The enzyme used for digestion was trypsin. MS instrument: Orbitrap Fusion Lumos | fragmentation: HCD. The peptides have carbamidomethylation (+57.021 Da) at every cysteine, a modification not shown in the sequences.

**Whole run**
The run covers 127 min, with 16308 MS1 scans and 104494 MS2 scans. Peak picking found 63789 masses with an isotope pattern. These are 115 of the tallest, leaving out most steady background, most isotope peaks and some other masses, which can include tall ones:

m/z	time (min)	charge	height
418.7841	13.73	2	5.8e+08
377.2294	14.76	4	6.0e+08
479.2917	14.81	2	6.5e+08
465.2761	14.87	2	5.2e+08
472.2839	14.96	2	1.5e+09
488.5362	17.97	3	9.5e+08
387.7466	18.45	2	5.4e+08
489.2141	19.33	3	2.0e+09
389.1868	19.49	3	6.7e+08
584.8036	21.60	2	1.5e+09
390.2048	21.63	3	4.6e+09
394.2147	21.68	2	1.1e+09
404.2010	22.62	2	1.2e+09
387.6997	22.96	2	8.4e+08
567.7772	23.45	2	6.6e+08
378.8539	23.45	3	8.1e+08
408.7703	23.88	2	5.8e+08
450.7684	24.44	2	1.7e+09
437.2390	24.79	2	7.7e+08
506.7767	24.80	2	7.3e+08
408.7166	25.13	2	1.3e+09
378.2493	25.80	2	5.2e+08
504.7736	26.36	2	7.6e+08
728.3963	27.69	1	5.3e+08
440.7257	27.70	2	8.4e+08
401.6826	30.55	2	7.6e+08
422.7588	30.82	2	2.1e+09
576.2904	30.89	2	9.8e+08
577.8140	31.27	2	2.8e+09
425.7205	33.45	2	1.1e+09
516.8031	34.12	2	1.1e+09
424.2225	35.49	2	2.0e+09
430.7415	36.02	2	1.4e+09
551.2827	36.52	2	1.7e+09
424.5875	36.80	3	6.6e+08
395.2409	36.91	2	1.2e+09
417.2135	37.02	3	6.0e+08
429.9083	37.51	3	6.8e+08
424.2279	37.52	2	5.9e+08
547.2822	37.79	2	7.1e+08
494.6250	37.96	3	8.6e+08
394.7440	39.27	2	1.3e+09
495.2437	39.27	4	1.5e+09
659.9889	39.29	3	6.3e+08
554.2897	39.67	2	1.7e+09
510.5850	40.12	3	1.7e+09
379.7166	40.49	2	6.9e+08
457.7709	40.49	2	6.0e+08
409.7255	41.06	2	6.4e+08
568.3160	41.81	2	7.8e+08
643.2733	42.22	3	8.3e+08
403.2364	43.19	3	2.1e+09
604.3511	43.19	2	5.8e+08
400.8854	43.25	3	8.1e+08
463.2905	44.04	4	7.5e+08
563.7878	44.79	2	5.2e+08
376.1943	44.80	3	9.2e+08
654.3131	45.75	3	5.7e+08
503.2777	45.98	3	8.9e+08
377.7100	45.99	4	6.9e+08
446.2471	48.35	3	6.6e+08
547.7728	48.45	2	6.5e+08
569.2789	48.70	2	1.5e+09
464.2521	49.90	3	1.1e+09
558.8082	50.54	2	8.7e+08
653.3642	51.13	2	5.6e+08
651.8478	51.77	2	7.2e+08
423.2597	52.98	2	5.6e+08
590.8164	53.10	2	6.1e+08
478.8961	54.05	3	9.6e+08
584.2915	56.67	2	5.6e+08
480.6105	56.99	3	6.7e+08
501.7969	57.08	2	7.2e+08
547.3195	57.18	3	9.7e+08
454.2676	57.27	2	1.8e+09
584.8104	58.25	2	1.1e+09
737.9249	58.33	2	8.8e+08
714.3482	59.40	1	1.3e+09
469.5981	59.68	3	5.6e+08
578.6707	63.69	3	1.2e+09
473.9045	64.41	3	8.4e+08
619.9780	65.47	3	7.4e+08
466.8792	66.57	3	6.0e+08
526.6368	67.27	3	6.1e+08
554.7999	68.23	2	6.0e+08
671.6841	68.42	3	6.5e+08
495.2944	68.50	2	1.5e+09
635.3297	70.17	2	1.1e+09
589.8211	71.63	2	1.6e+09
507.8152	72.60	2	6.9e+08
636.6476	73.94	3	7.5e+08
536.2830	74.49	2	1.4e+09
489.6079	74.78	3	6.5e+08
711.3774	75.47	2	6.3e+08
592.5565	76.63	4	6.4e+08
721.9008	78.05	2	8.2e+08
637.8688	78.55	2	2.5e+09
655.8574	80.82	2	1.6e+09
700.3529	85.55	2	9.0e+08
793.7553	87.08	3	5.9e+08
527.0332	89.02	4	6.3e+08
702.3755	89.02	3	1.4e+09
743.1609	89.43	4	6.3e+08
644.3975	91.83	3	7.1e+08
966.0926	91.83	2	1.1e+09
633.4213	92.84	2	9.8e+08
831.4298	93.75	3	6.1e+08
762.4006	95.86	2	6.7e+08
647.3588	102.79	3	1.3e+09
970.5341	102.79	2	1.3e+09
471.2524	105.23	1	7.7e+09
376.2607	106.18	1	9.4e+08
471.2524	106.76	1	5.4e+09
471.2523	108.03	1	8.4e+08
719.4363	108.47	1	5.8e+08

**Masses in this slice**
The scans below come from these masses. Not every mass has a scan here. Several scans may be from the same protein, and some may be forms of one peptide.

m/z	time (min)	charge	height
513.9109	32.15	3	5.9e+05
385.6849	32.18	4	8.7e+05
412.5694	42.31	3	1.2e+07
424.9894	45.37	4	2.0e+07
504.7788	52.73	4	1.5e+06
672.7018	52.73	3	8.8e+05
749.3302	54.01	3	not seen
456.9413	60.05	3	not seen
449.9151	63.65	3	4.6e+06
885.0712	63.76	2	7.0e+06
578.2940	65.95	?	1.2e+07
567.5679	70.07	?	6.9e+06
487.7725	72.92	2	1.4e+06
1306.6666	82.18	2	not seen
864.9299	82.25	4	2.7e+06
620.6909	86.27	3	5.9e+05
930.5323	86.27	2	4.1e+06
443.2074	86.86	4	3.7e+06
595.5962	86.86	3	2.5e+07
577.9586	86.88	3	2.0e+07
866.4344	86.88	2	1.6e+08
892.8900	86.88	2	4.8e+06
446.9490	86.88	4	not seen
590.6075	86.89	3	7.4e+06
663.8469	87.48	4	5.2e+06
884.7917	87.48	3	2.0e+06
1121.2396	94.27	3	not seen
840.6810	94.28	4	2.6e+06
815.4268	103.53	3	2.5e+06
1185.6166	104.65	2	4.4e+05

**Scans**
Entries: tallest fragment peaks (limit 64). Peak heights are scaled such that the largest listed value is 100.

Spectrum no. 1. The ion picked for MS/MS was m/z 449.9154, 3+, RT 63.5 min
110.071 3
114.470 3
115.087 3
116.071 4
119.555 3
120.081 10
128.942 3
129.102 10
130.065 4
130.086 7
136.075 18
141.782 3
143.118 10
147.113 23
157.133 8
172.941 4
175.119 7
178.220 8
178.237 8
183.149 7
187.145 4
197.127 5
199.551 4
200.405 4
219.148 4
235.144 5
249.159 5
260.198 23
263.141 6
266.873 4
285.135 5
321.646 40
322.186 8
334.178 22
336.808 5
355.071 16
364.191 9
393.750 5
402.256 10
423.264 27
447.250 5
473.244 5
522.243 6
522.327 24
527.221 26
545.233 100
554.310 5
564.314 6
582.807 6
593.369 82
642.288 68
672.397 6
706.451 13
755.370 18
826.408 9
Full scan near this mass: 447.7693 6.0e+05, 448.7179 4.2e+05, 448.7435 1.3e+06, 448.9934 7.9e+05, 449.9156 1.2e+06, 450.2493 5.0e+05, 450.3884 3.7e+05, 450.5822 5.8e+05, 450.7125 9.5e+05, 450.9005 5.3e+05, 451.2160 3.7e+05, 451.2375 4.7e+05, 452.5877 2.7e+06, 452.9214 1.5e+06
Marked peaks: 147.113 -> y1 | 260.198 -> y2 | 423.264 -> y3 | 522.327 -> y4 | 593.369 -> y5 | 706.451 -> y6 | 402.256 -> y7²⁺ | 545.233 -> b5 | 642.288 -> b6 | 321.646 -> b6²⁺ | 755.370 -> b7 | 826.408 -> b8 | 129.102 -> y1-H2O | 130.086 -> y1-NH3 | 527.221 -> b5-H2O | 235.144 -> int VY-CO | 263.141 -> int VY | 334.178 -> int AVY | 136.075 -> immonium Y
Interpretation: SREGDPLAVYLK (confident)

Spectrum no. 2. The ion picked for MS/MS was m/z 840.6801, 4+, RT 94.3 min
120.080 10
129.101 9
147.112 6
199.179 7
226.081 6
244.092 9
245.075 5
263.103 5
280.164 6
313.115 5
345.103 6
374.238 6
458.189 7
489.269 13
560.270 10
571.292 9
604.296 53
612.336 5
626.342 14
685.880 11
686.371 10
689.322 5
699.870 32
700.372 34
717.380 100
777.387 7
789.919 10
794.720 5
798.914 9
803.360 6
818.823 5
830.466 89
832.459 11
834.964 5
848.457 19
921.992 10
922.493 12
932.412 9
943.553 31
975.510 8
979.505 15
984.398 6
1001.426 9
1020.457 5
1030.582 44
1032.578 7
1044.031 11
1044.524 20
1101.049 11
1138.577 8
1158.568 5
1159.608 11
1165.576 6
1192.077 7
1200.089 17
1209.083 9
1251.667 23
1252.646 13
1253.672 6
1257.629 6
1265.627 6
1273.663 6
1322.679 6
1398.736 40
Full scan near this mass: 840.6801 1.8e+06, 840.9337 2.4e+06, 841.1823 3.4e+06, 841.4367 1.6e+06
Marked peaks: 147.112 -> y1 | 374.238 -> y3 | 489.269 -> y4 | 604.296 -> y5 | 717.380 -> y6 | 830.466 -> y7 | 943.553 -> y8 | 1030.582 -> y9 | 1273.663 -> y11 | 975.510 -> b8 | 1138.577 -> b9 | 1251.667 -> b10 | 626.342 -> b10²⁺ | 1398.736 -> b11 | 699.870 -> b11²⁺ | 798.914 -> b13²⁺ | 848.457 -> b14²⁺ | 921.992 -> b15²⁺ | 979.505 -> b16²⁺ | 1044.031 -> b17²⁺ | 1101.049 -> b18²⁺ | 1165.576 -> b19²⁺ | 777.387 -> b19³⁺ | 1209.083 -> b20²⁺ | 1265.627 -> b21²⁺ | 129.101 -> y1-H2O | 1257.629 -> y21-H2O²⁺ | 789.919 -> b13-H2O²⁺ | 1200.089 -> b20-H2O²⁺ | 226.081 -> int EN-H2O | 244.092 -> int EN | 263.103 -> int FD | 345.103 -> int DDN | 458.189 -> int LDDN | 560.270 -> int PTVFD | 571.292 -> int FYLF | 689.322 -> int PTVFDE | 120.080 -> immonium F | 700.372 -> b11²⁺+i | 922.493 -> b15²⁺+i | 1044.524 -> b17²⁺+i
Interpretation: LKDVDKEFYLFPTVFDENESLLLDDNIK (confident)

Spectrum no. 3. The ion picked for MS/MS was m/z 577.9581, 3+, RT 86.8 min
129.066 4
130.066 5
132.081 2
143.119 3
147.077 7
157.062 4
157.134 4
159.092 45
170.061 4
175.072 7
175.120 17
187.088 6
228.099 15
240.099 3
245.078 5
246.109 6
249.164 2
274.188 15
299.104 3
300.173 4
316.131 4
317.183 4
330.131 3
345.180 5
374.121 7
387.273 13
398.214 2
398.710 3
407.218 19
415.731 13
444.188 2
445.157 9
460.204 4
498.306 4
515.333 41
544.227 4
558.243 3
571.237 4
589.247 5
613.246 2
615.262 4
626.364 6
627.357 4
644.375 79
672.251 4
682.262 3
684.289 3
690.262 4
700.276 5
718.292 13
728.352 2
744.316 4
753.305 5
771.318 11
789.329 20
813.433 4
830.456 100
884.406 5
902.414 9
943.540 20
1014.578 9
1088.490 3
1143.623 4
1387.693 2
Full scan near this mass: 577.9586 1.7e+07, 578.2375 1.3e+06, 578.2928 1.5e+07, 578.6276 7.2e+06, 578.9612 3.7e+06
Marked peaks: 175.120 -> y1 | 274.188 -> y2 | 387.273 -> y3 | 515.333 -> y4 | 644.375 -> y5 | 830.456 -> y6 | 415.731 -> y6²⁺ | 943.540 -> y7 | 1014.578 -> y8 | 1143.623 -> y9 | 1387.693 -> y11 | 175.072 -> b2 | 246.109 -> b3 | 345.180 -> b4 | 460.204 -> b5 | 589.247 -> b6 | 718.292 -> b7 | 789.329 -> b8 | 902.414 -> b9 | 1088.490 -> b10 | 498.306 -> y4-NH3 | 626.364 -> y5-H2O | 813.433 -> y6-NH3 | 407.218 -> y6-NH3²⁺ | 157.062 -> b2-H2O | 228.099 -> b3-H2O | 571.237 -> b6-H2O | 700.276 -> b7-H2O | 771.318 -> b8-H2O | 884.406 -> b9-H2O | 147.077 -> a2 | 317.183 -> a4 | 245.078 -> int DE | 300.173 -> int LW | 316.131 -> int WE | 330.131 -> int EEA | 374.121 -> int DEE | 444.188 -> int WEQ | 445.157 -> int DEEA | 159.092 -> immonium W
Interpretation: SSAVDEEALWEQLVR (confident)

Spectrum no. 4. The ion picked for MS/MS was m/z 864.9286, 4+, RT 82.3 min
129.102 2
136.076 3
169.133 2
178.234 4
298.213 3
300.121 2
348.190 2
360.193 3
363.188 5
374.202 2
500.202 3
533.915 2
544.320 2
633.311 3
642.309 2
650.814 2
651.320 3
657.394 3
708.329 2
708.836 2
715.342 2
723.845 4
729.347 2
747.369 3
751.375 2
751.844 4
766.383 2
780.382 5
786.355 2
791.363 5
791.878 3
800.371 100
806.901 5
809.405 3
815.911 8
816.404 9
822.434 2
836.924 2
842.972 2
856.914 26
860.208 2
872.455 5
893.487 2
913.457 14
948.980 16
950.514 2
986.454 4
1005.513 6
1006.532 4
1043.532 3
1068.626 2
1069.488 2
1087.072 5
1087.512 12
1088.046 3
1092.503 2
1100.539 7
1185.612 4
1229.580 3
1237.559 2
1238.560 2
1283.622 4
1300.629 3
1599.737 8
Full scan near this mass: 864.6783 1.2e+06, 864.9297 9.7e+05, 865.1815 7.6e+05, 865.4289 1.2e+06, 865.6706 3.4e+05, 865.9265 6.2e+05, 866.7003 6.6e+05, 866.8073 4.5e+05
Marked peaks: 363.188 -> y3 | 809.405 -> y7 | 1043.532 -> y9 | 1100.539 -> y10 | 1229.580 -> y11 | 1300.629 -> y12 | 650.814 -> y12²⁺ | 708.329 -> y13²⁺ | 751.844 -> y14²⁺ | 1599.737 -> y15 | 800.371 -> y15²⁺ | 533.915 -> y15³⁺ | 856.914 -> y16²⁺ | 913.457 -> y17²⁺ | 948.980 -> y18²⁺ | 1005.513 -> y19²⁺ | 374.202 -> b4 | 729.347 -> b7 | 786.355 -> b8 | 986.454 -> b10 | 1283.622 -> b13 | 642.309 -> b13²⁺ | 723.845 -> b14²⁺ | 780.382 -> b15²⁺ | 815.911 -> b16²⁺ | 872.455 -> b17²⁺ | 129.102 -> y1-H2O | 791.363 -> y15-H2O²⁺ | 1069.488 -> b11-H2O | 633.311 -> b13-H2O²⁺ | 806.901 -> b16-H2O²⁺ | 298.213 -> int LAL | 300.121 -> int PSD | 360.193 -> int PVY | 500.202 -> int PSDAE | 136.076 -> immonium Y | 651.320 -> y12²⁺+i | 708.836 -> y13²⁺+i
Interpretation: ASKSPEEGAETPVYLALLPSDAEGPHGEFISEK selected as M+1 (confident)

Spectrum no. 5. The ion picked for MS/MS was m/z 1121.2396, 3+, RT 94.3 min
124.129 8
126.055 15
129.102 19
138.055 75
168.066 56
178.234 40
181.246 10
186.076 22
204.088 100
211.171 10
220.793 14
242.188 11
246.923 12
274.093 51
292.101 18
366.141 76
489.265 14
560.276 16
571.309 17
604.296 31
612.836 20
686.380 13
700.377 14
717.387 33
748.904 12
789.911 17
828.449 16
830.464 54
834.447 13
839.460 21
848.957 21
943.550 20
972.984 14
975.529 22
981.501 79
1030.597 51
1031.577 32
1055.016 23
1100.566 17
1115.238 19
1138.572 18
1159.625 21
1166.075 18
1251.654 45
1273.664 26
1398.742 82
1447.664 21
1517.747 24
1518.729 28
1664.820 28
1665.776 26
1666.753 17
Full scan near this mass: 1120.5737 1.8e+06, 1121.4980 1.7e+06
Marked peaks: 489.265 -> y4 | 604.296 -> y5 | 717.387 -> y6 | 830.464 -> y7 | 943.550 -> y8 | 1030.597 -> y9 | 1159.625 -> y10 | 1273.664 -> y11 | 1517.747 -> y13 | 1664.820 -> y14 | 981.501 -> y17²⁺ | 1055.016 -> y18²⁺ | 242.188 -> b2 | 571.309 -> b5 | 828.449 -> b7 | 975.529 -> b8 | 1138.572 -> b9 | 1251.654 -> b10 | 1398.742 -> b11 | 129.102 -> y1-H2O | 972.984 -> y17-NH3²⁺ | 789.911 -> b13-H2O²⁺ | 839.460 -> b14-H2O²⁺ | 560.276 -> int PTVFD
Interpretation: LKDVDKEFYLFPTVFDENESLLLDDNIK selected as M+2 (confident)

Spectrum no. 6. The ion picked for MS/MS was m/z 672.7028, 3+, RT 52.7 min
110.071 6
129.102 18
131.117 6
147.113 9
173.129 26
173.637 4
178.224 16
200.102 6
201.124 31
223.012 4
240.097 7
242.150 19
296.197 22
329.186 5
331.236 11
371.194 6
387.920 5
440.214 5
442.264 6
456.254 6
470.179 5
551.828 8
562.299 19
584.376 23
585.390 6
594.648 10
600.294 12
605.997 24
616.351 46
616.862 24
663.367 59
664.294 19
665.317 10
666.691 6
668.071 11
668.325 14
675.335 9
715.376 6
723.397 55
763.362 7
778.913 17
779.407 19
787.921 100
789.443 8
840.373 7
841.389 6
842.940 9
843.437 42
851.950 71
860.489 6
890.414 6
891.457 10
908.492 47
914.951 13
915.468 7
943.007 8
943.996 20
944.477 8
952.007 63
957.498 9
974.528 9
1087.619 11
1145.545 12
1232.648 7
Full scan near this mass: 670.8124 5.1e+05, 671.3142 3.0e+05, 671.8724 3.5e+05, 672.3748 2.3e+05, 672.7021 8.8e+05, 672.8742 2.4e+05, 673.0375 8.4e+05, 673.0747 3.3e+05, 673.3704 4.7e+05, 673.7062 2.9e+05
Marked peaks: 147.113 -> y1 | 584.376 -> y5 | 551.828 -> y9²⁺ | 616.351 -> y10²⁺ | 723.397 -> y12²⁺ | 787.921 -> y13²⁺ | 851.950 -> y14²⁺ | 908.492 -> y15²⁺ | 605.997 -> y15³⁺ | 952.007 -> y16²⁺ | 201.124 -> b2 | 442.264 -> b4 | 129.102 -> y1-H2O | 778.913 -> y13-H2O²⁺ | 779.407 -> y13-NH3²⁺ | 842.940 -> y14-H2O²⁺ | 843.437 -> y14-NH3²⁺ | 943.007 -> y16-H2O²⁺ | 296.197 -> b3-H2O | 173.129 -> a2 | 666.691 -> precursor-H2O³⁺ | 242.150 -> int LQ | 371.194 -> int LQE | 110.071 -> immonium H
Interpretation: LSLQEVDERPQHPLQVK (confident)

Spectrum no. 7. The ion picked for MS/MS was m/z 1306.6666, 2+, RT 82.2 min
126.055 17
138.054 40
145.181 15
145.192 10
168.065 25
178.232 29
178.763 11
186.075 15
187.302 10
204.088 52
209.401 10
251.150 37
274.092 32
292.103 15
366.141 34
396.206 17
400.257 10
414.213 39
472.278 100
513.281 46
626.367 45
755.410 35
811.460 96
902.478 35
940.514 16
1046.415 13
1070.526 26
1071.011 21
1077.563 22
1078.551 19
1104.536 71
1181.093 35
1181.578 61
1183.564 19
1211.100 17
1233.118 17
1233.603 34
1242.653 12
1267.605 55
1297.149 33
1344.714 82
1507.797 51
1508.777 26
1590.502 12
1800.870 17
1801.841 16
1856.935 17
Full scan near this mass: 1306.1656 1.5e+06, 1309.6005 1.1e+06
Marked peaks: 472.278 -> y4 | 811.460 -> y7 | 940.514 -> y8 | 1077.563 -> y9 | 1344.714 -> y12 | 1507.797 -> y13 | 1856.935 -> y16 | 1181.093 -> y20²⁺ | 251.150 -> b2 | 414.213 -> b3 | 513.281 -> b4 | 626.367 -> b5 | 755.410 -> b6 | 902.478 -> b7 | 1104.536 -> b9 | 1267.605 -> b10 | 1800.870 -> b15 | 1070.526 -> b18²⁺ | 1183.564 -> b20²⁺ | 1233.118 -> b21²⁺ | 396.206 -> b3-H2O | 1297.149 -> precursor-H2O²⁺
Interpretation: HLYVLEFSDYPGIHEPLEPEVK selected as M+1 (confident)

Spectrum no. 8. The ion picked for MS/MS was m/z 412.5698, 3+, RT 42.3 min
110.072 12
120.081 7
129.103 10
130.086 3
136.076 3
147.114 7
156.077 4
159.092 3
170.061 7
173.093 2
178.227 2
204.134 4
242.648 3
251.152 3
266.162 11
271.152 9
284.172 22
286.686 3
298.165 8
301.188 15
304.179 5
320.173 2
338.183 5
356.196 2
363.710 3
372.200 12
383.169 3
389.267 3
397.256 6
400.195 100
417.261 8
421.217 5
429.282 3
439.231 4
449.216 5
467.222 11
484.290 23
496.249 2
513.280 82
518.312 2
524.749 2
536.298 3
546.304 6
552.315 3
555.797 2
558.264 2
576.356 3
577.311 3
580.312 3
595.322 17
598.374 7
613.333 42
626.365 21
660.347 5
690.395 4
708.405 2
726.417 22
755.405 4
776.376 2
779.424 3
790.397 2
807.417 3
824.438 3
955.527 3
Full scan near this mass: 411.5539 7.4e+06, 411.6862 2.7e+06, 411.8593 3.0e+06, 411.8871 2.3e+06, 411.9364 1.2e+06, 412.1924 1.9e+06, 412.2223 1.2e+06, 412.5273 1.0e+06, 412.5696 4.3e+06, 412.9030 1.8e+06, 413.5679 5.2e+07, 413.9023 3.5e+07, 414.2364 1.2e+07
Marked peaks: 147.114 -> y1 | 204.134 -> y2 | 301.188 -> y3 | 429.282 -> y4 | 576.356 -> y5 | 690.395 -> y6 | 304.179 -> b2 | 417.261 -> b3 | 546.304 -> b4 | 660.347 -> b5 | 807.417 -> b6 | 129.103 -> y1-H2O | 130.086 -> y1-NH3 | 790.397 -> b6-NH3 | 536.298 -> b9-H2O²⁺ | 389.267 -> a3 | 518.312 -> a4 | 779.424 -> a6 | 120.081 -> immonium F
Interpretation: RFLENFKPGK (probable)
Likely also present: RNELLESLHK (3+), giving 271.152 -> b2 | 284.172 -> y2 | 397.256 -> y3 | 400.195 -> b3 | 484.290 -> y4 | 513.280 -> b4 | 613.333 -> y5 | 626.365 -> b5 | 726.417 -> y6 | 755.405 -> b6 | 955.527 -> b8

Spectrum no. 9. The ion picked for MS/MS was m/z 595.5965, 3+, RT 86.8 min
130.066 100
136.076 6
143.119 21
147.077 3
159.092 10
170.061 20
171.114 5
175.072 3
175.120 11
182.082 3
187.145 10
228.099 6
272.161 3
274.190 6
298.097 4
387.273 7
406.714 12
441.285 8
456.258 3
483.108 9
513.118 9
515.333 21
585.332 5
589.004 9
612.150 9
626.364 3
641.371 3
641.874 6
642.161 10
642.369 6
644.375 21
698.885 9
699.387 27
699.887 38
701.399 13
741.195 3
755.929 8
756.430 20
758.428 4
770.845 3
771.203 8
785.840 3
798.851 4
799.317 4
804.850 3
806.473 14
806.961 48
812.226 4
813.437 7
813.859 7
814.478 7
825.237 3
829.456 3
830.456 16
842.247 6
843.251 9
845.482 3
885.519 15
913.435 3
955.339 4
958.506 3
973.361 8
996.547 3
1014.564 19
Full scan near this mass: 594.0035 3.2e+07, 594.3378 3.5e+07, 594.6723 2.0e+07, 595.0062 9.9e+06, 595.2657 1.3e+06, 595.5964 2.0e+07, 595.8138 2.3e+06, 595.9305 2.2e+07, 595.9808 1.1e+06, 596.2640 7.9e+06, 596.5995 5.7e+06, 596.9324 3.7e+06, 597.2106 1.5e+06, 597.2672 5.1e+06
Compared with scan 3, the neutral mass is about 52.92 Da heavier. Recurring here: that scan's b2, y1, y2, y3, y4, y5 and y6. Moved by the same mass: scan 3's b5 to 513.118, b6 to 642.161, b7 to 771.203, b8 to 842.247.
Marked peaks: 175.120 -> y1 | 274.190 -> y2 | 387.273 -> y3 | 515.333 -> y4 | 644.375 -> y5 | 830.456 -> y6 | 175.072 -> b2 | 513.118 -> b5 | 642.161 -> b6 | 771.203 -> b7 | 842.247 -> b8 | 626.364 -> y5-H2O | 813.437 -> y6-NH3 | 228.099 -> b3-H2O | 147.077 -> a2 | 159.092 -> immonium W
Interpretation: SSAVDEEALWEQLVR plus an iron(III) ion in place of three protons (+52.911 Da), site not determined (probable)

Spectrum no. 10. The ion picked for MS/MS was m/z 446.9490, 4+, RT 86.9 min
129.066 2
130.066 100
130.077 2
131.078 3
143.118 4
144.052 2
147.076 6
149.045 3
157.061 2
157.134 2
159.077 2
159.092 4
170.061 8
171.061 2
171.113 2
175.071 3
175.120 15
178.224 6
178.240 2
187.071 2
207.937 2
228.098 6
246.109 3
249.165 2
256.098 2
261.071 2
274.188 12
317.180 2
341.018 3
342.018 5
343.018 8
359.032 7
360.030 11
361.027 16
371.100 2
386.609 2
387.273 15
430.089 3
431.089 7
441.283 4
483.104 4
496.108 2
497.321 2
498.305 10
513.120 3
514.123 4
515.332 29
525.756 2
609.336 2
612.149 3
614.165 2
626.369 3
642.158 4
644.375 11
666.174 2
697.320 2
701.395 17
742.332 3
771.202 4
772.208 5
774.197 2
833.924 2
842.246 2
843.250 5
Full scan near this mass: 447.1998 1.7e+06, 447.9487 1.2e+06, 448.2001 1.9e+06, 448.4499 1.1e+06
Same neutral mass as scan 9, at another charge and at about the same time. Shared peaks include that scan's b6, b7, b8, y1, y2, y3, y4 and y5.
Marked peaks: 175.120 -> y1 | 274.188 -> y2 | 387.273 -> y3 | 515.332 -> y4 | 644.375 -> y5 | 175.071 -> b2 | 246.109 -> b3 | 513.120 -> b5 | 642.158 -> b6 | 771.202 -> b7 | 842.246 -> b8 | 497.321 -> y4-H2O | 498.305 -> y4-NH3 | 626.369 -> y5-H2O | 157.061 -> b2-H2O | 228.098 -> b3-H2O | 147.076 -> a2 | 614.165 -> a6 | 159.092 -> immonium W
Interpretation: SSAVDEEALWEQLVR with an iron(III) ion in place of three protons (+52.911 Da); the site is not settled (probable)

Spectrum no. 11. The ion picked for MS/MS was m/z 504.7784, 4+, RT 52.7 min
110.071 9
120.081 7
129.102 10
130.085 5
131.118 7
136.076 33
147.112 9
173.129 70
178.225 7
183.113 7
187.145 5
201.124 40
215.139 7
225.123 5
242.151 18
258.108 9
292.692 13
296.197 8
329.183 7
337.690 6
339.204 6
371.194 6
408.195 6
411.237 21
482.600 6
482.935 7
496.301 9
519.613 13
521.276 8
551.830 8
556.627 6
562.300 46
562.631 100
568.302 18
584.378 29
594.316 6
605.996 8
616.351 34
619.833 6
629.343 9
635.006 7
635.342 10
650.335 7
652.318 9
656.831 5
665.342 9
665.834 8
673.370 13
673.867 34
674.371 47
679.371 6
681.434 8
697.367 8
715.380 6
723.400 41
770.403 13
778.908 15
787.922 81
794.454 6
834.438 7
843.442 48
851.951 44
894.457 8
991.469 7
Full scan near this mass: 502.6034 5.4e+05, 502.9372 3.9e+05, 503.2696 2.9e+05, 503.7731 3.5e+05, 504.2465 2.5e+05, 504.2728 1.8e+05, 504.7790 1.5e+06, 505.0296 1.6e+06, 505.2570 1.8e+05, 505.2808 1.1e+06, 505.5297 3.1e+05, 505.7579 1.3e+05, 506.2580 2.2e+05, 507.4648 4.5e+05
The same neutral mass as scan 6, in a different charge state and at about the same time. Shared peaks include that scan's y1, y5, y9²⁺, y10²⁺, y12²⁺, y13²⁺, y14²⁺ and y15³⁺.
Marked peaks: 147.112 -> y1 | 584.378 -> y5 | 292.692 -> y5²⁺ | 551.830 -> y9²⁺ | 616.351 -> y10²⁺ | 411.237 -> y10³⁺ | 673.867 -> y11²⁺ | 723.400 -> y12²⁺ | 482.600 -> y12³⁺ | 787.922 -> y13²⁺ | 851.951 -> y14²⁺ | 568.302 -> y14³⁺ | 605.996 -> y15³⁺ | 635.006 -> y16³⁺ | 201.124 -> b2 | 129.102 -> y1-H2O | 130.085 -> y1-NH3 | 778.908 -> y13-H2O²⁺ | 843.442 -> y14-NH3²⁺ | 183.113 -> b2-H2O | 296.197 -> b3-H2O | 173.129 -> a2 | 242.151 -> int LQ | 258.108 -> int QE | 329.183 -> int SLQ | 339.204 -> int PLQ | 371.194 -> int LQE | 110.071 -> immonium H | 482.935 -> y12³⁺+i | 635.342 -> y16³⁺+i | 674.371 -> y11²⁺+i
Interpretation: LSLQEVDERPQHPLQVK (confident)

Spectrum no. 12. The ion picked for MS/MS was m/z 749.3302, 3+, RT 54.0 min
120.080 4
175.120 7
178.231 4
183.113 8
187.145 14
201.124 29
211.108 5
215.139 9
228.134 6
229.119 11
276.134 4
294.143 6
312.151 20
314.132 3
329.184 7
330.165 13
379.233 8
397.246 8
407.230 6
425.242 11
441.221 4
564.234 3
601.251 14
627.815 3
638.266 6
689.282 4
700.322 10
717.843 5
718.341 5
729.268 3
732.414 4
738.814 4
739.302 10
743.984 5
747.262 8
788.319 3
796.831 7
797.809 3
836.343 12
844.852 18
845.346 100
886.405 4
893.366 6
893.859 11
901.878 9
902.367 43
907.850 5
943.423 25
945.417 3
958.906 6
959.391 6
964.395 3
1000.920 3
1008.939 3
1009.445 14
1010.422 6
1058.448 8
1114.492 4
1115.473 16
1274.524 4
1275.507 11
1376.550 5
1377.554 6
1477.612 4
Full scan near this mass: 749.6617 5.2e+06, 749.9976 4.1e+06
Marked peaks: 175.120 -> y1 | 441.221 -> y3 | 601.251 -> y4 | 700.322 -> y5 | 886.405 -> y6 | 943.423 -> y7 | 1058.448 -> y8 | 1115.473 -> y9 | 1275.507 -> y10 | 638.266 -> y10²⁺ | 1376.550 -> y11 | 1477.612 -> y12 | 739.302 -> y12²⁺ | 845.346 -> y14²⁺ | 902.367 -> y15²⁺ | 958.906 -> y16²⁺ | 1009.445 -> y17²⁺ | 229.119 -> b2 | 330.165 -> b3 | 836.343 -> y14-H2O²⁺ | 893.366 -> y15-H2O²⁺ | 893.859 -> y15-NH3²⁺ | 1000.920 -> y17-NH3²⁺ | 211.108 -> b2-H2O | 312.151 -> b3-H2O | 425.242 -> b4-H2O | 1114.492 -> b10-NH3 | 201.124 -> a2 | 187.145 -> int TI-CO | 215.139 -> int TI | 228.134 -> int IN | 329.184 -> int TIN | 1377.554 -> y11+i
Interpretation: EVTINPDTTCGN[Deamidated]GWVCEHR (confident)

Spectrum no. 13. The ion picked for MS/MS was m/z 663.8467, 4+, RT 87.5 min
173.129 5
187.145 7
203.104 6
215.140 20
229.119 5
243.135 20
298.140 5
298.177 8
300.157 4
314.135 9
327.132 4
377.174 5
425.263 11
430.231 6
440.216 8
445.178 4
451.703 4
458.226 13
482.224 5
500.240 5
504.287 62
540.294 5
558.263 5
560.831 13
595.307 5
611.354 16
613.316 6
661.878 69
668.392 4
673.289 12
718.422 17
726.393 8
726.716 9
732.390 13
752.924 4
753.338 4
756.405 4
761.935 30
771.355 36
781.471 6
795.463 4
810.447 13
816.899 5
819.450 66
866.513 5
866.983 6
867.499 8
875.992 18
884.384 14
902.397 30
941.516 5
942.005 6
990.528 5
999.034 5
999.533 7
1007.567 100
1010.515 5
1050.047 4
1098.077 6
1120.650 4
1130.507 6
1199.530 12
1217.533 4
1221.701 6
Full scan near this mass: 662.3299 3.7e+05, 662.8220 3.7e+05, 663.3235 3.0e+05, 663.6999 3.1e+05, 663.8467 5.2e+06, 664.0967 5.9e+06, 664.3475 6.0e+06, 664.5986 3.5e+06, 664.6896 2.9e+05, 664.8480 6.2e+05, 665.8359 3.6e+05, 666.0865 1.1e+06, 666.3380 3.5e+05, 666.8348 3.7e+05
Marked peaks: 425.263 -> y3 | 540.294 -> y4 | 668.392 -> y5 | 781.471 -> y6 | 1007.567 -> y8 | 504.287 -> y8²⁺ | 1120.650 -> y9 | 560.831 -> y9²⁺ | 1221.701 -> y10 | 611.354 -> y10²⁺ | 661.878 -> y11²⁺ | 718.422 -> y12²⁺ | 761.935 -> y13²⁺ | 819.450 -> y14²⁺ | 875.992 -> y15²⁺ | 941.516 -> y16²⁺ | 999.034 -> y17²⁺ | 1098.077 -> y19²⁺ | 732.390 -> y19³⁺ | 243.135 -> b2 | 300.157 -> b3 | 458.226 -> b5 | 771.355 -> b8 | 902.397 -> b9 | 1130.507 -> b11 | 1217.533 -> b12 | 752.924 -> y13-H2O²⁺ | 810.447 -> y14-H2O²⁺ | 866.983 -> y15-H2O²⁺ | 440.216 -> b5-H2O | 753.338 -> b8-H2O | 884.384 -> b9-H2O | 1199.530 -> b12-H2O | 215.140 -> a2 | 430.231 -> a5 | 203.104 -> int TT | 229.119 -> int LD | 314.135 -> int PTD | 445.178 -> int PTDM | 558.263 -> int PTDML | 673.289 -> int PTDMLD | 999.533 -> y17²⁺+i
Interpretation: LEGSAPTDMLDSLTTIPELKDHLR (confident)

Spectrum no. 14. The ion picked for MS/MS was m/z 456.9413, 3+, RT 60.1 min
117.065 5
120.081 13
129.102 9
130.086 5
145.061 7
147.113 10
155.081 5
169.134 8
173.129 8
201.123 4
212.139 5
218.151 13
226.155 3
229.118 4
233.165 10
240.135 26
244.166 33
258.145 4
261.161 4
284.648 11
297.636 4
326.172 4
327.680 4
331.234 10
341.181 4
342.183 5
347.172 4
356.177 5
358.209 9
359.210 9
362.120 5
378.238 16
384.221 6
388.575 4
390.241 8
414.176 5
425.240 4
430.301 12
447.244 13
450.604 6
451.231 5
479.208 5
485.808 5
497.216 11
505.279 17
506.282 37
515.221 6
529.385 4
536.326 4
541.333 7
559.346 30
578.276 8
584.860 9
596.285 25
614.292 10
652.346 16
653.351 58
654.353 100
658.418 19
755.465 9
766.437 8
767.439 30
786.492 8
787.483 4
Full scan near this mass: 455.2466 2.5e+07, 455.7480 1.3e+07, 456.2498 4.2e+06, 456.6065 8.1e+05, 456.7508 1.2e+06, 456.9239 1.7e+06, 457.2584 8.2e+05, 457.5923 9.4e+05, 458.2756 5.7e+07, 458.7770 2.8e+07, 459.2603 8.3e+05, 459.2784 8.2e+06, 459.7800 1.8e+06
Marked peaks: 147.113 -> y1 | 529.385 -> y4 | 786.492 -> y6 | 485.808 -> y8²⁺ | 536.326 -> y9²⁺ | 584.860 -> y10²⁺ | 390.241 -> y10³⁺ | 129.102 -> y1-H2O | 130.086 -> y1-NH3 | 451.231 -> b5-H2O | 450.604 -> precursor-H2O³⁺
Interpretation: QAPTAIQELIRK selected as M+1 (probable)

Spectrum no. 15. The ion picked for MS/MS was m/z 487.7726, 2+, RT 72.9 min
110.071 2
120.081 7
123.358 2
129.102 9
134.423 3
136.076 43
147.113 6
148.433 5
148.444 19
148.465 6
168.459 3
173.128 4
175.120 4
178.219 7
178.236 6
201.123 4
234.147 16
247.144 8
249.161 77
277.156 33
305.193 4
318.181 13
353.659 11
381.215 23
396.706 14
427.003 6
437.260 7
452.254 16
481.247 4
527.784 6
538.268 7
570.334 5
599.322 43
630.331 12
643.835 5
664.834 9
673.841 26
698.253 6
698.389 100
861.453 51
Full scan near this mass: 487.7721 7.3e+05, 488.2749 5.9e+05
Marked peaks: 147.113 -> y1 | 234.147 -> y2 | 381.215 -> y3 | 452.254 -> y4 | 599.322 -> y5 | 698.389 -> y6 | 861.453 -> y7 | 277.156 -> b2 | 129.102 -> y1-H2O | 249.161 -> a2 | 247.144 -> int VF | 318.181 -> int VFA | 481.247 -> int YVFA | 120.081 -> immonium F | 136.076 -> immonium Y
Interpretation: IYVFAFSK (confident)

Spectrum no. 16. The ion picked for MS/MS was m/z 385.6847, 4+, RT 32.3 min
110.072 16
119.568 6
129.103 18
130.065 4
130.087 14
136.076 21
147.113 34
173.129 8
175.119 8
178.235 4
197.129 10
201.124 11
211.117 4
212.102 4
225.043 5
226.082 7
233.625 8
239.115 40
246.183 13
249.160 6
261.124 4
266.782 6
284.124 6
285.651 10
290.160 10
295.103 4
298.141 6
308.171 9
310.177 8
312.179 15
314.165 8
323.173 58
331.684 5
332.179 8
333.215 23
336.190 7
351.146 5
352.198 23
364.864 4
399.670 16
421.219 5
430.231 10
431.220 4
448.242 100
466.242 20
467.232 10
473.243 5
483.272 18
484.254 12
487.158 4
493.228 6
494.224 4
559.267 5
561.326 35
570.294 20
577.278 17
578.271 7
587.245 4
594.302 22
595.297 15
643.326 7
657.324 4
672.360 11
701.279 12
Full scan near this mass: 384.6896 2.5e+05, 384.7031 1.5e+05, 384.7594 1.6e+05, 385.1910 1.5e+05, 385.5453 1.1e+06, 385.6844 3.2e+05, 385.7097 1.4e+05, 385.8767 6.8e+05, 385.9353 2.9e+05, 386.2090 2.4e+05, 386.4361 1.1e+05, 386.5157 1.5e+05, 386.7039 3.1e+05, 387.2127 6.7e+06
Marked peaks: 175.119 -> y1 | 312.179 -> y2 | 587.245 -> y4 | 701.279 -> y5 | 351.146 -> y5²⁺ | 399.670 -> y6²⁺ | 266.782 -> y6³⁺ | 643.326 -> b6 | 578.271 -> y9-H2O²⁺ | 110.072 -> immonium H | 136.076 -> immonium Y
Interpretation: GAHTLYVPNCDHR (probable)
Likely also present: HTLNQIDSVK (3+), giving 147.113 -> y1 | 239.115 -> b2 | 246.183 -> y2 | 333.215 -> y3 | 352.198 -> b3 | 448.242 -> y4 | 466.242 -> b4 | 561.326 -> y5 | 594.302 -> b5

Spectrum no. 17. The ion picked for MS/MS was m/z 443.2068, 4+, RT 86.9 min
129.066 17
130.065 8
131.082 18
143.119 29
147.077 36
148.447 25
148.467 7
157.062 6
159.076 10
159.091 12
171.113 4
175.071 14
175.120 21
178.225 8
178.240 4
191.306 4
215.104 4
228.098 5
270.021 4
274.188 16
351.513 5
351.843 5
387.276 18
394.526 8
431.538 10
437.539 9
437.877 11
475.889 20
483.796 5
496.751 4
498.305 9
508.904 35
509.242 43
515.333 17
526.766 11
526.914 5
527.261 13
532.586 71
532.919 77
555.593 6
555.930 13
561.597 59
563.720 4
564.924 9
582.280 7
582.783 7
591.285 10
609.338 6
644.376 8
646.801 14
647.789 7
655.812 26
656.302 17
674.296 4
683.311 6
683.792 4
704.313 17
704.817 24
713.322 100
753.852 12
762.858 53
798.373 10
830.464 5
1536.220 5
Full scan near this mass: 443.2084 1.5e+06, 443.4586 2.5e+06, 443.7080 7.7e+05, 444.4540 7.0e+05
Against scan 3, the neutral mass is about 37.95 Da heavier. Recurring here: scan 3's b2, y1, y2, y3, y4, y5 and y6.
Marked peaks: 175.120 -> y1 | 274.188 -> y2 | 387.276 -> y3 | 515.333 -> y4 | 644.376 -> y5 | 830.464 -> y6 | 591.285 -> y9²⁺ | 655.812 -> y10²⁺ | 713.322 -> y11²⁺ | 762.858 -> y12²⁺ | 798.373 -> y13²⁺ | 175.071 -> b2 | 498.305 -> y4-NH3 | 582.280 -> y9-H2O²⁺ | 582.783 -> y9-NH3²⁺ | 646.801 -> y10-H2O²⁺ | 704.313 -> y11-H2O²⁺ | 704.817 -> y11-NH3²⁺ | 753.852 -> y12-H2O²⁺ | 157.062 -> b2-H2O | 228.098 -> b3-H2O | 147.077 -> a2 | 131.082 -> int SA-CO | 143.119 -> int AV-CO | 159.076 -> int SA | 171.113 -> int AV | 215.104 -> int VD | 159.091 -> immonium W
Interpretation: SSAVDEEALWEQLVR and a calcium ion in place of two protons (+37.947 Da), position not fixed by the fragments (probable)

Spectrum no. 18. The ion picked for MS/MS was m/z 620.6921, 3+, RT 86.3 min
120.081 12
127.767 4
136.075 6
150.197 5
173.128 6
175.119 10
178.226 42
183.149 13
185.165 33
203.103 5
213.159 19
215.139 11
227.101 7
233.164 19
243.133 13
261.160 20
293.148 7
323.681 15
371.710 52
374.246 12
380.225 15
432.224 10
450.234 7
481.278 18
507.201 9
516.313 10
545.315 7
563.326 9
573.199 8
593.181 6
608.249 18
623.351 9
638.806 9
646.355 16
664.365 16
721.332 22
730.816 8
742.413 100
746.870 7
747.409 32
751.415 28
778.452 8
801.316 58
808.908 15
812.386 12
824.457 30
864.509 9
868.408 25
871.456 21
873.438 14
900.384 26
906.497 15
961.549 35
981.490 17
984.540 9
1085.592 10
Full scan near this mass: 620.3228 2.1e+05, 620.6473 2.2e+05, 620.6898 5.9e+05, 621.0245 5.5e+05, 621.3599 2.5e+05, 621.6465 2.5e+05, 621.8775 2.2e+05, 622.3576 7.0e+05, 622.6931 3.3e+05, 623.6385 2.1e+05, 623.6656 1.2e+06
Marked peaks: 175.119 -> y1 | 516.313 -> y4 | 742.413 -> y6 | 371.710 -> y6²⁺ | 871.456 -> y7 | 984.540 -> y8 | 1085.592 -> y9 | 747.409 -> y13²⁺ | 824.457 -> y15²⁺ | 213.159 -> b2 | 185.165 -> a2 | 450.234 -> int PGPPT
Interpretation: VIPGPPTLTLEPEELVR (confident)

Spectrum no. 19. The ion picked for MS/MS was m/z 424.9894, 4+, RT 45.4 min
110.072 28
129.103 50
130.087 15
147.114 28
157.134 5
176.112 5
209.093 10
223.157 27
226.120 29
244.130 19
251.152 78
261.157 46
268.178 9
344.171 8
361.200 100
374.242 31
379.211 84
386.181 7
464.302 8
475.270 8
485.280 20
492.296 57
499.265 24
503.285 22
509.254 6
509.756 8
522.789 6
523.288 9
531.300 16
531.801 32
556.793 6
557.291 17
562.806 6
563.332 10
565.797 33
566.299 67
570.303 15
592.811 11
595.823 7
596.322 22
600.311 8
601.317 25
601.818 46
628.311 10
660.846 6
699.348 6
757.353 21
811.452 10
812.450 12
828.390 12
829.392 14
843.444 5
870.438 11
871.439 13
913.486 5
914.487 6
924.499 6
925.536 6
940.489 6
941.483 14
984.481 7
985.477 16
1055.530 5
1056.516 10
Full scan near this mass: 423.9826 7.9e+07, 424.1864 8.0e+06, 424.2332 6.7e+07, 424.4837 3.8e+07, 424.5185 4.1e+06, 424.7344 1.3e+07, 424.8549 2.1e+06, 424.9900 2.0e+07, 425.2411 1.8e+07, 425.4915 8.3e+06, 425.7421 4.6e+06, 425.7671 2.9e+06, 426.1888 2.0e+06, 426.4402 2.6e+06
Marked peaks: 147.114 -> y1 | 485.280 -> b5 | 129.103 -> y1-H2O | 130.087 -> y1-NH3 | 562.806 -> y10-NH3²⁺ | 984.481 -> b10-NH3 | 110.072 -> immonium H
Interpretation: ARGSIAQSETHVLSIK (possible)

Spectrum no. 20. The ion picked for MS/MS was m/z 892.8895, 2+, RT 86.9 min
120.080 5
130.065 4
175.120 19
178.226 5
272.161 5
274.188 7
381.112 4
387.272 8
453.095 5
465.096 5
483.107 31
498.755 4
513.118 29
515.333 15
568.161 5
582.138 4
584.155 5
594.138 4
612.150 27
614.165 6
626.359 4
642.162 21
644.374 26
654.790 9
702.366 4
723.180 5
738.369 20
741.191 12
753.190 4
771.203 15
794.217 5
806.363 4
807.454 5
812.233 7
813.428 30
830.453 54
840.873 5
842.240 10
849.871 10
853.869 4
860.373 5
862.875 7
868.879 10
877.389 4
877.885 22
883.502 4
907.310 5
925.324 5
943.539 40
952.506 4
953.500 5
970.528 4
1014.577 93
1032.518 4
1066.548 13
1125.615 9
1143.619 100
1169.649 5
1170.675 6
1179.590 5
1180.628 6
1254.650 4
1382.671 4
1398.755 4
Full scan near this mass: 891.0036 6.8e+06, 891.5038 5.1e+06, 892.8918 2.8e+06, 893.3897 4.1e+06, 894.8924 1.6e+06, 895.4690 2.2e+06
Same neutral mass as scan 10, at another charge and at about the same time. The peaks in common include scan 10's b6, b7, b8, y1, y2, y3, y4 and y5.
Marked peaks: 175.120 -> y1 | 274.188 -> y2 | 387.272 -> y3 | 515.333 -> y4 | 644.374 -> y5 | 830.453 -> y6 | 943.539 -> y7 | 1014.577 -> y8 | 1143.619 -> y9 | 513.118 -> b5 | 642.162 -> b6 | 771.203 -> b7 | 842.240 -> b8 | 626.359 -> y5-H2O | 813.428 -> y6-NH3 | 1125.615 -> y9-H2O | 1254.650 -> y10-H2O | 753.190 -> b7-H2O | 614.165 -> a6
Interpretation: SSAVDEEALWEQLVR with an iron(III) ion in place of three protons (+52.911 Da); the site is not settled (probable)

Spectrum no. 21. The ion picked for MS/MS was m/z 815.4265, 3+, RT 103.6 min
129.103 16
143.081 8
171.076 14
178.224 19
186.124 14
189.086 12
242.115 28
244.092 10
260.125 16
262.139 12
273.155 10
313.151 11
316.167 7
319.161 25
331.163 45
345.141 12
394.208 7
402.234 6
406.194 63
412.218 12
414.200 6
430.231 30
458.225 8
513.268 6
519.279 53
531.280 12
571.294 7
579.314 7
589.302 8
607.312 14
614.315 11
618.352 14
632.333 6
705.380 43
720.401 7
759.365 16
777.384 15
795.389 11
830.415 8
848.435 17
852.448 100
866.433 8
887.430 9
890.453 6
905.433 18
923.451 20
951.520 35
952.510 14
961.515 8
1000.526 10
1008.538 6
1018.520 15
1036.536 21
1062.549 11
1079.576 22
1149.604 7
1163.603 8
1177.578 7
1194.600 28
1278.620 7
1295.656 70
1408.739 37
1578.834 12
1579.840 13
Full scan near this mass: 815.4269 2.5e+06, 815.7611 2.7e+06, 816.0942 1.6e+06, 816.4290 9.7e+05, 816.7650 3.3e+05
Marked peaks: 262.139 -> y2 | 319.161 -> y3 | 406.194 -> y4 | 519.279 -> y5 | 618.352 -> y6 | 705.380 -> y7 | 852.448 -> y8 | 951.520 -> y9 | 1079.576 -> y10 | 1194.600 -> y11 | 1295.656 -> y12 | 1408.739 -> y13 | 1578.834 -> y15 | 189.086 -> b2 | 260.125 -> b3 | 331.163 -> b4 | 430.231 -> b5 | 531.280 -> b6 | 632.333 -> b7 | 795.389 -> b8 | 866.433 -> b9 | 923.451 -> b10 | 1036.536 -> b11 | 1149.604 -> b12 | 1062.549 -> y10-NH3 | 1177.578 -> y11-NH3 | 1278.620 -> y12-NH3 | 171.076 -> b2-H2O | 242.115 -> b3-H2O | 313.151 -> b4-H2O | 412.218 -> b5-H2O | 513.268 -> b6-H2O | 614.315 -> b7-H2O | 777.384 -> b8-H2O | 905.433 -> b10-H2O | 1018.520 -> b11-H2O | 402.234 -> a5 | 1008.538 -> a11 | 143.081 -> int AA | 186.124 -> int GK | 244.092 -> int DQ | 273.155 -> int SGK | 345.141 -> int TDQ | 458.225 -> int ITDQ | 1579.840 -> y15+i
Interpretation: STAAVTTYAGIITDQVFSVLSGKD (confident)

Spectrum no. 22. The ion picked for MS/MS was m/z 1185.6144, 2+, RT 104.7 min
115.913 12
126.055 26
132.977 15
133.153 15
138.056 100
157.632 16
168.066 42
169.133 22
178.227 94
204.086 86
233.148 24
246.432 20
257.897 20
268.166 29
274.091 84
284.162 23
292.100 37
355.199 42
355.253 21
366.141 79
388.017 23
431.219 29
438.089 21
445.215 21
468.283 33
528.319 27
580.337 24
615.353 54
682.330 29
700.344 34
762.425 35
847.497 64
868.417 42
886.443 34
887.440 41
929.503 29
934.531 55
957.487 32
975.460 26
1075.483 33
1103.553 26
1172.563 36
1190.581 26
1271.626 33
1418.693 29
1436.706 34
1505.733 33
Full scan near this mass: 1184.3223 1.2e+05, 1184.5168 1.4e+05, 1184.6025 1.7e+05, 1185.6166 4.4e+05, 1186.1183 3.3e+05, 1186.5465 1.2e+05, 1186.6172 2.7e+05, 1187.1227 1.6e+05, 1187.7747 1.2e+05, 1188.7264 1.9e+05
Marked peaks: 233.148 -> y2 | 580.337 -> y5 | 847.497 -> y8 | 934.531 -> y9 | 431.219 -> b4 | 975.460 -> b9 | 1190.581 -> b12 | 1436.706 -> b14 | 284.162 -> b3-H2O | 700.344 -> b6-H2O | 886.443 -> b8-H2O | 1172.563 -> b12-H2O | 1271.626 -> b13-H2O | 1418.693 -> b14-H2O | 1505.733 -> b15-H2O | 268.166 -> int PVA | 355.199 -> int SPVA | 528.319 -> int PVALF | 615.353 -> int PVALFS
Interpretation: TLSETWSVASGAVFSPVALFSTL (probable)

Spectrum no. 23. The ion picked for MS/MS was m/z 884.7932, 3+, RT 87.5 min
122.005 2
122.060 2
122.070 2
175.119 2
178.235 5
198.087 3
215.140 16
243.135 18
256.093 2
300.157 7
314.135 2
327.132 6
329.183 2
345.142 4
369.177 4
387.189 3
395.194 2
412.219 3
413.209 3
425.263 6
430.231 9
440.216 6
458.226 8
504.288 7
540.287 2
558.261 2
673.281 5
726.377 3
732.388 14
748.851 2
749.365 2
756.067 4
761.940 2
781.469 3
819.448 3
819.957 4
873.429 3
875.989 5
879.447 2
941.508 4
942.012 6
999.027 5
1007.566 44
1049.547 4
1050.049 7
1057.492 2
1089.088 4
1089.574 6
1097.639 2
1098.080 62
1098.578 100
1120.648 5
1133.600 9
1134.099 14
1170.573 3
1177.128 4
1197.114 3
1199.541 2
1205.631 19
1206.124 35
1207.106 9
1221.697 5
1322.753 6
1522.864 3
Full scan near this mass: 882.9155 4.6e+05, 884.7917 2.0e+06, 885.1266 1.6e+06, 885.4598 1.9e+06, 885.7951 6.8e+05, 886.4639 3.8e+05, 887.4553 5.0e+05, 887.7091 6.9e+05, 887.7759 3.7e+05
Same neutral mass as scan 13, in a different charge state and at about the same time. Shared peaks include scan 13's y9, y10, y13²⁺, y14²⁺, y15²⁺, y16²⁺, y17²⁺ and y19²⁺.
Marked peaks: 175.119 -> y1 | 425.263 -> y3 | 540.287 -> y4 | 781.469 -> y6 | 1007.566 -> y8 | 504.288 -> y8²⁺ | 1120.648 -> y9 | 1221.697 -> y10 | 1322.753 -> y11 | 1522.864 -> y13 | 761.940 -> y13²⁺ | 819.448 -> y14²⁺ | 875.989 -> y15²⁺ | 941.508 -> y16²⁺ | 999.027 -> y17²⁺ | 1049.547 -> y18²⁺ | 1098.080 -> y19²⁺ | 1133.600 -> y20²⁺ | 1205.631 -> y22²⁺ | 243.135 -> b2 | 300.157 -> b3 | 387.189 -> b4 | 458.226 -> b5 | 1089.574 -> y19-NH3²⁺ | 1197.114 -> y22-NH3²⁺ | 369.177 -> b4-H2O | 440.216 -> b5-H2O | 1199.541 -> b12-H2O | 215.140 -> a2 | 430.231 -> a5 | 314.135 -> int PTD | 345.142 -> int EGSA | 558.261 -> int PTDML | 819.957 -> y14²⁺+i | 942.012 -> y16²⁺+i | 1050.049 -> y18²⁺+i | 1098.578 -> y19²⁺+i | 1134.099 -> y20²⁺+i | 1206.124 -> y22²⁺+i
Interpretation: LEGSAPTDMLDSLTTIPELKDHLR (confident)

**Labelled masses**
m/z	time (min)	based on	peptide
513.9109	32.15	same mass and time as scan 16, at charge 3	GAHTLYVPNCDHR
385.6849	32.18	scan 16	GAHTLYVPNCDHR
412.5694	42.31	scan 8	RFLENFKPGK
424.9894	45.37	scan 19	ARGSIAQSETHVLSIK (uncertain)
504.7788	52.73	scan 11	LSLQEVDERPQHPLQVK
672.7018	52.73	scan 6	LSLQEVDERPQHPLQVK
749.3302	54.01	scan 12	EVTINPDTTCGN[Deamidated]GWVCEHR
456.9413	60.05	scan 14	QAPTAIQELIRK selected as M+1
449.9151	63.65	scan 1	SREGDPLAVYLK
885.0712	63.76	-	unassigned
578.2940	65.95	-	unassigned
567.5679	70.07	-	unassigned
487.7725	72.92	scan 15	IYVFAFSK
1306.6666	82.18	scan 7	HLYVLEFSDYPGIHEPLEPEVK selected as M+1
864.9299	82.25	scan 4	ASKSPEEGAETPVYLALLPSDAEGPHGEFISEK selected as M+1
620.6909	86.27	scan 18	VIPGPPTLTLEPEELVR
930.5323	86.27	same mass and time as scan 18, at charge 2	VIPGPPTLTLEPEELVR
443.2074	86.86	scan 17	SSAVDEEALWEQLVR, carrying a calcium ion in place of two protons (+37.947 Da) at an undetermined site
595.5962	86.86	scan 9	SSAVDEEALWEQLVR and an iron(III) ion in place of three protons (+52.911 Da), position not fixed by the fragments
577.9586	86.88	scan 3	SSAVDEEALWEQLVR
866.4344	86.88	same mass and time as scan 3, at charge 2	SSAVDEEALWEQLVR
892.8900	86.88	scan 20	SSAVDEEALWEQLVR with an iron(III) ion in place of three protons (+52.911 Da); the site is not settled
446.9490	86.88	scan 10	SSAVDEEALWEQLVR + an iron(III) ion in place of three protons (+52.911 Da) (site open)
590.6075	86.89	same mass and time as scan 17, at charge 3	SSAVDEEALWEQLVR with a calcium ion in place of two protons (+37.947 Da); the site is not settled
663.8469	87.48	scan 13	LEGSAPTDMLDSLTTIPELKDHLR
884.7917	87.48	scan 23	LEGSAPTDMLDSLTTIPELKDHLR
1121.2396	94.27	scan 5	LKDVDKEFYLFPTVFDENESLLLDDNIK selected as M+2
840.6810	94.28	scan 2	LKDVDKEFYLFPTVFDENESLLLDDNIK
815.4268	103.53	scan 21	STAAVTTYAGIITDQVFSVLSGKD
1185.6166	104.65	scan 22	TLSETWSVASGAVFSPVALFSTL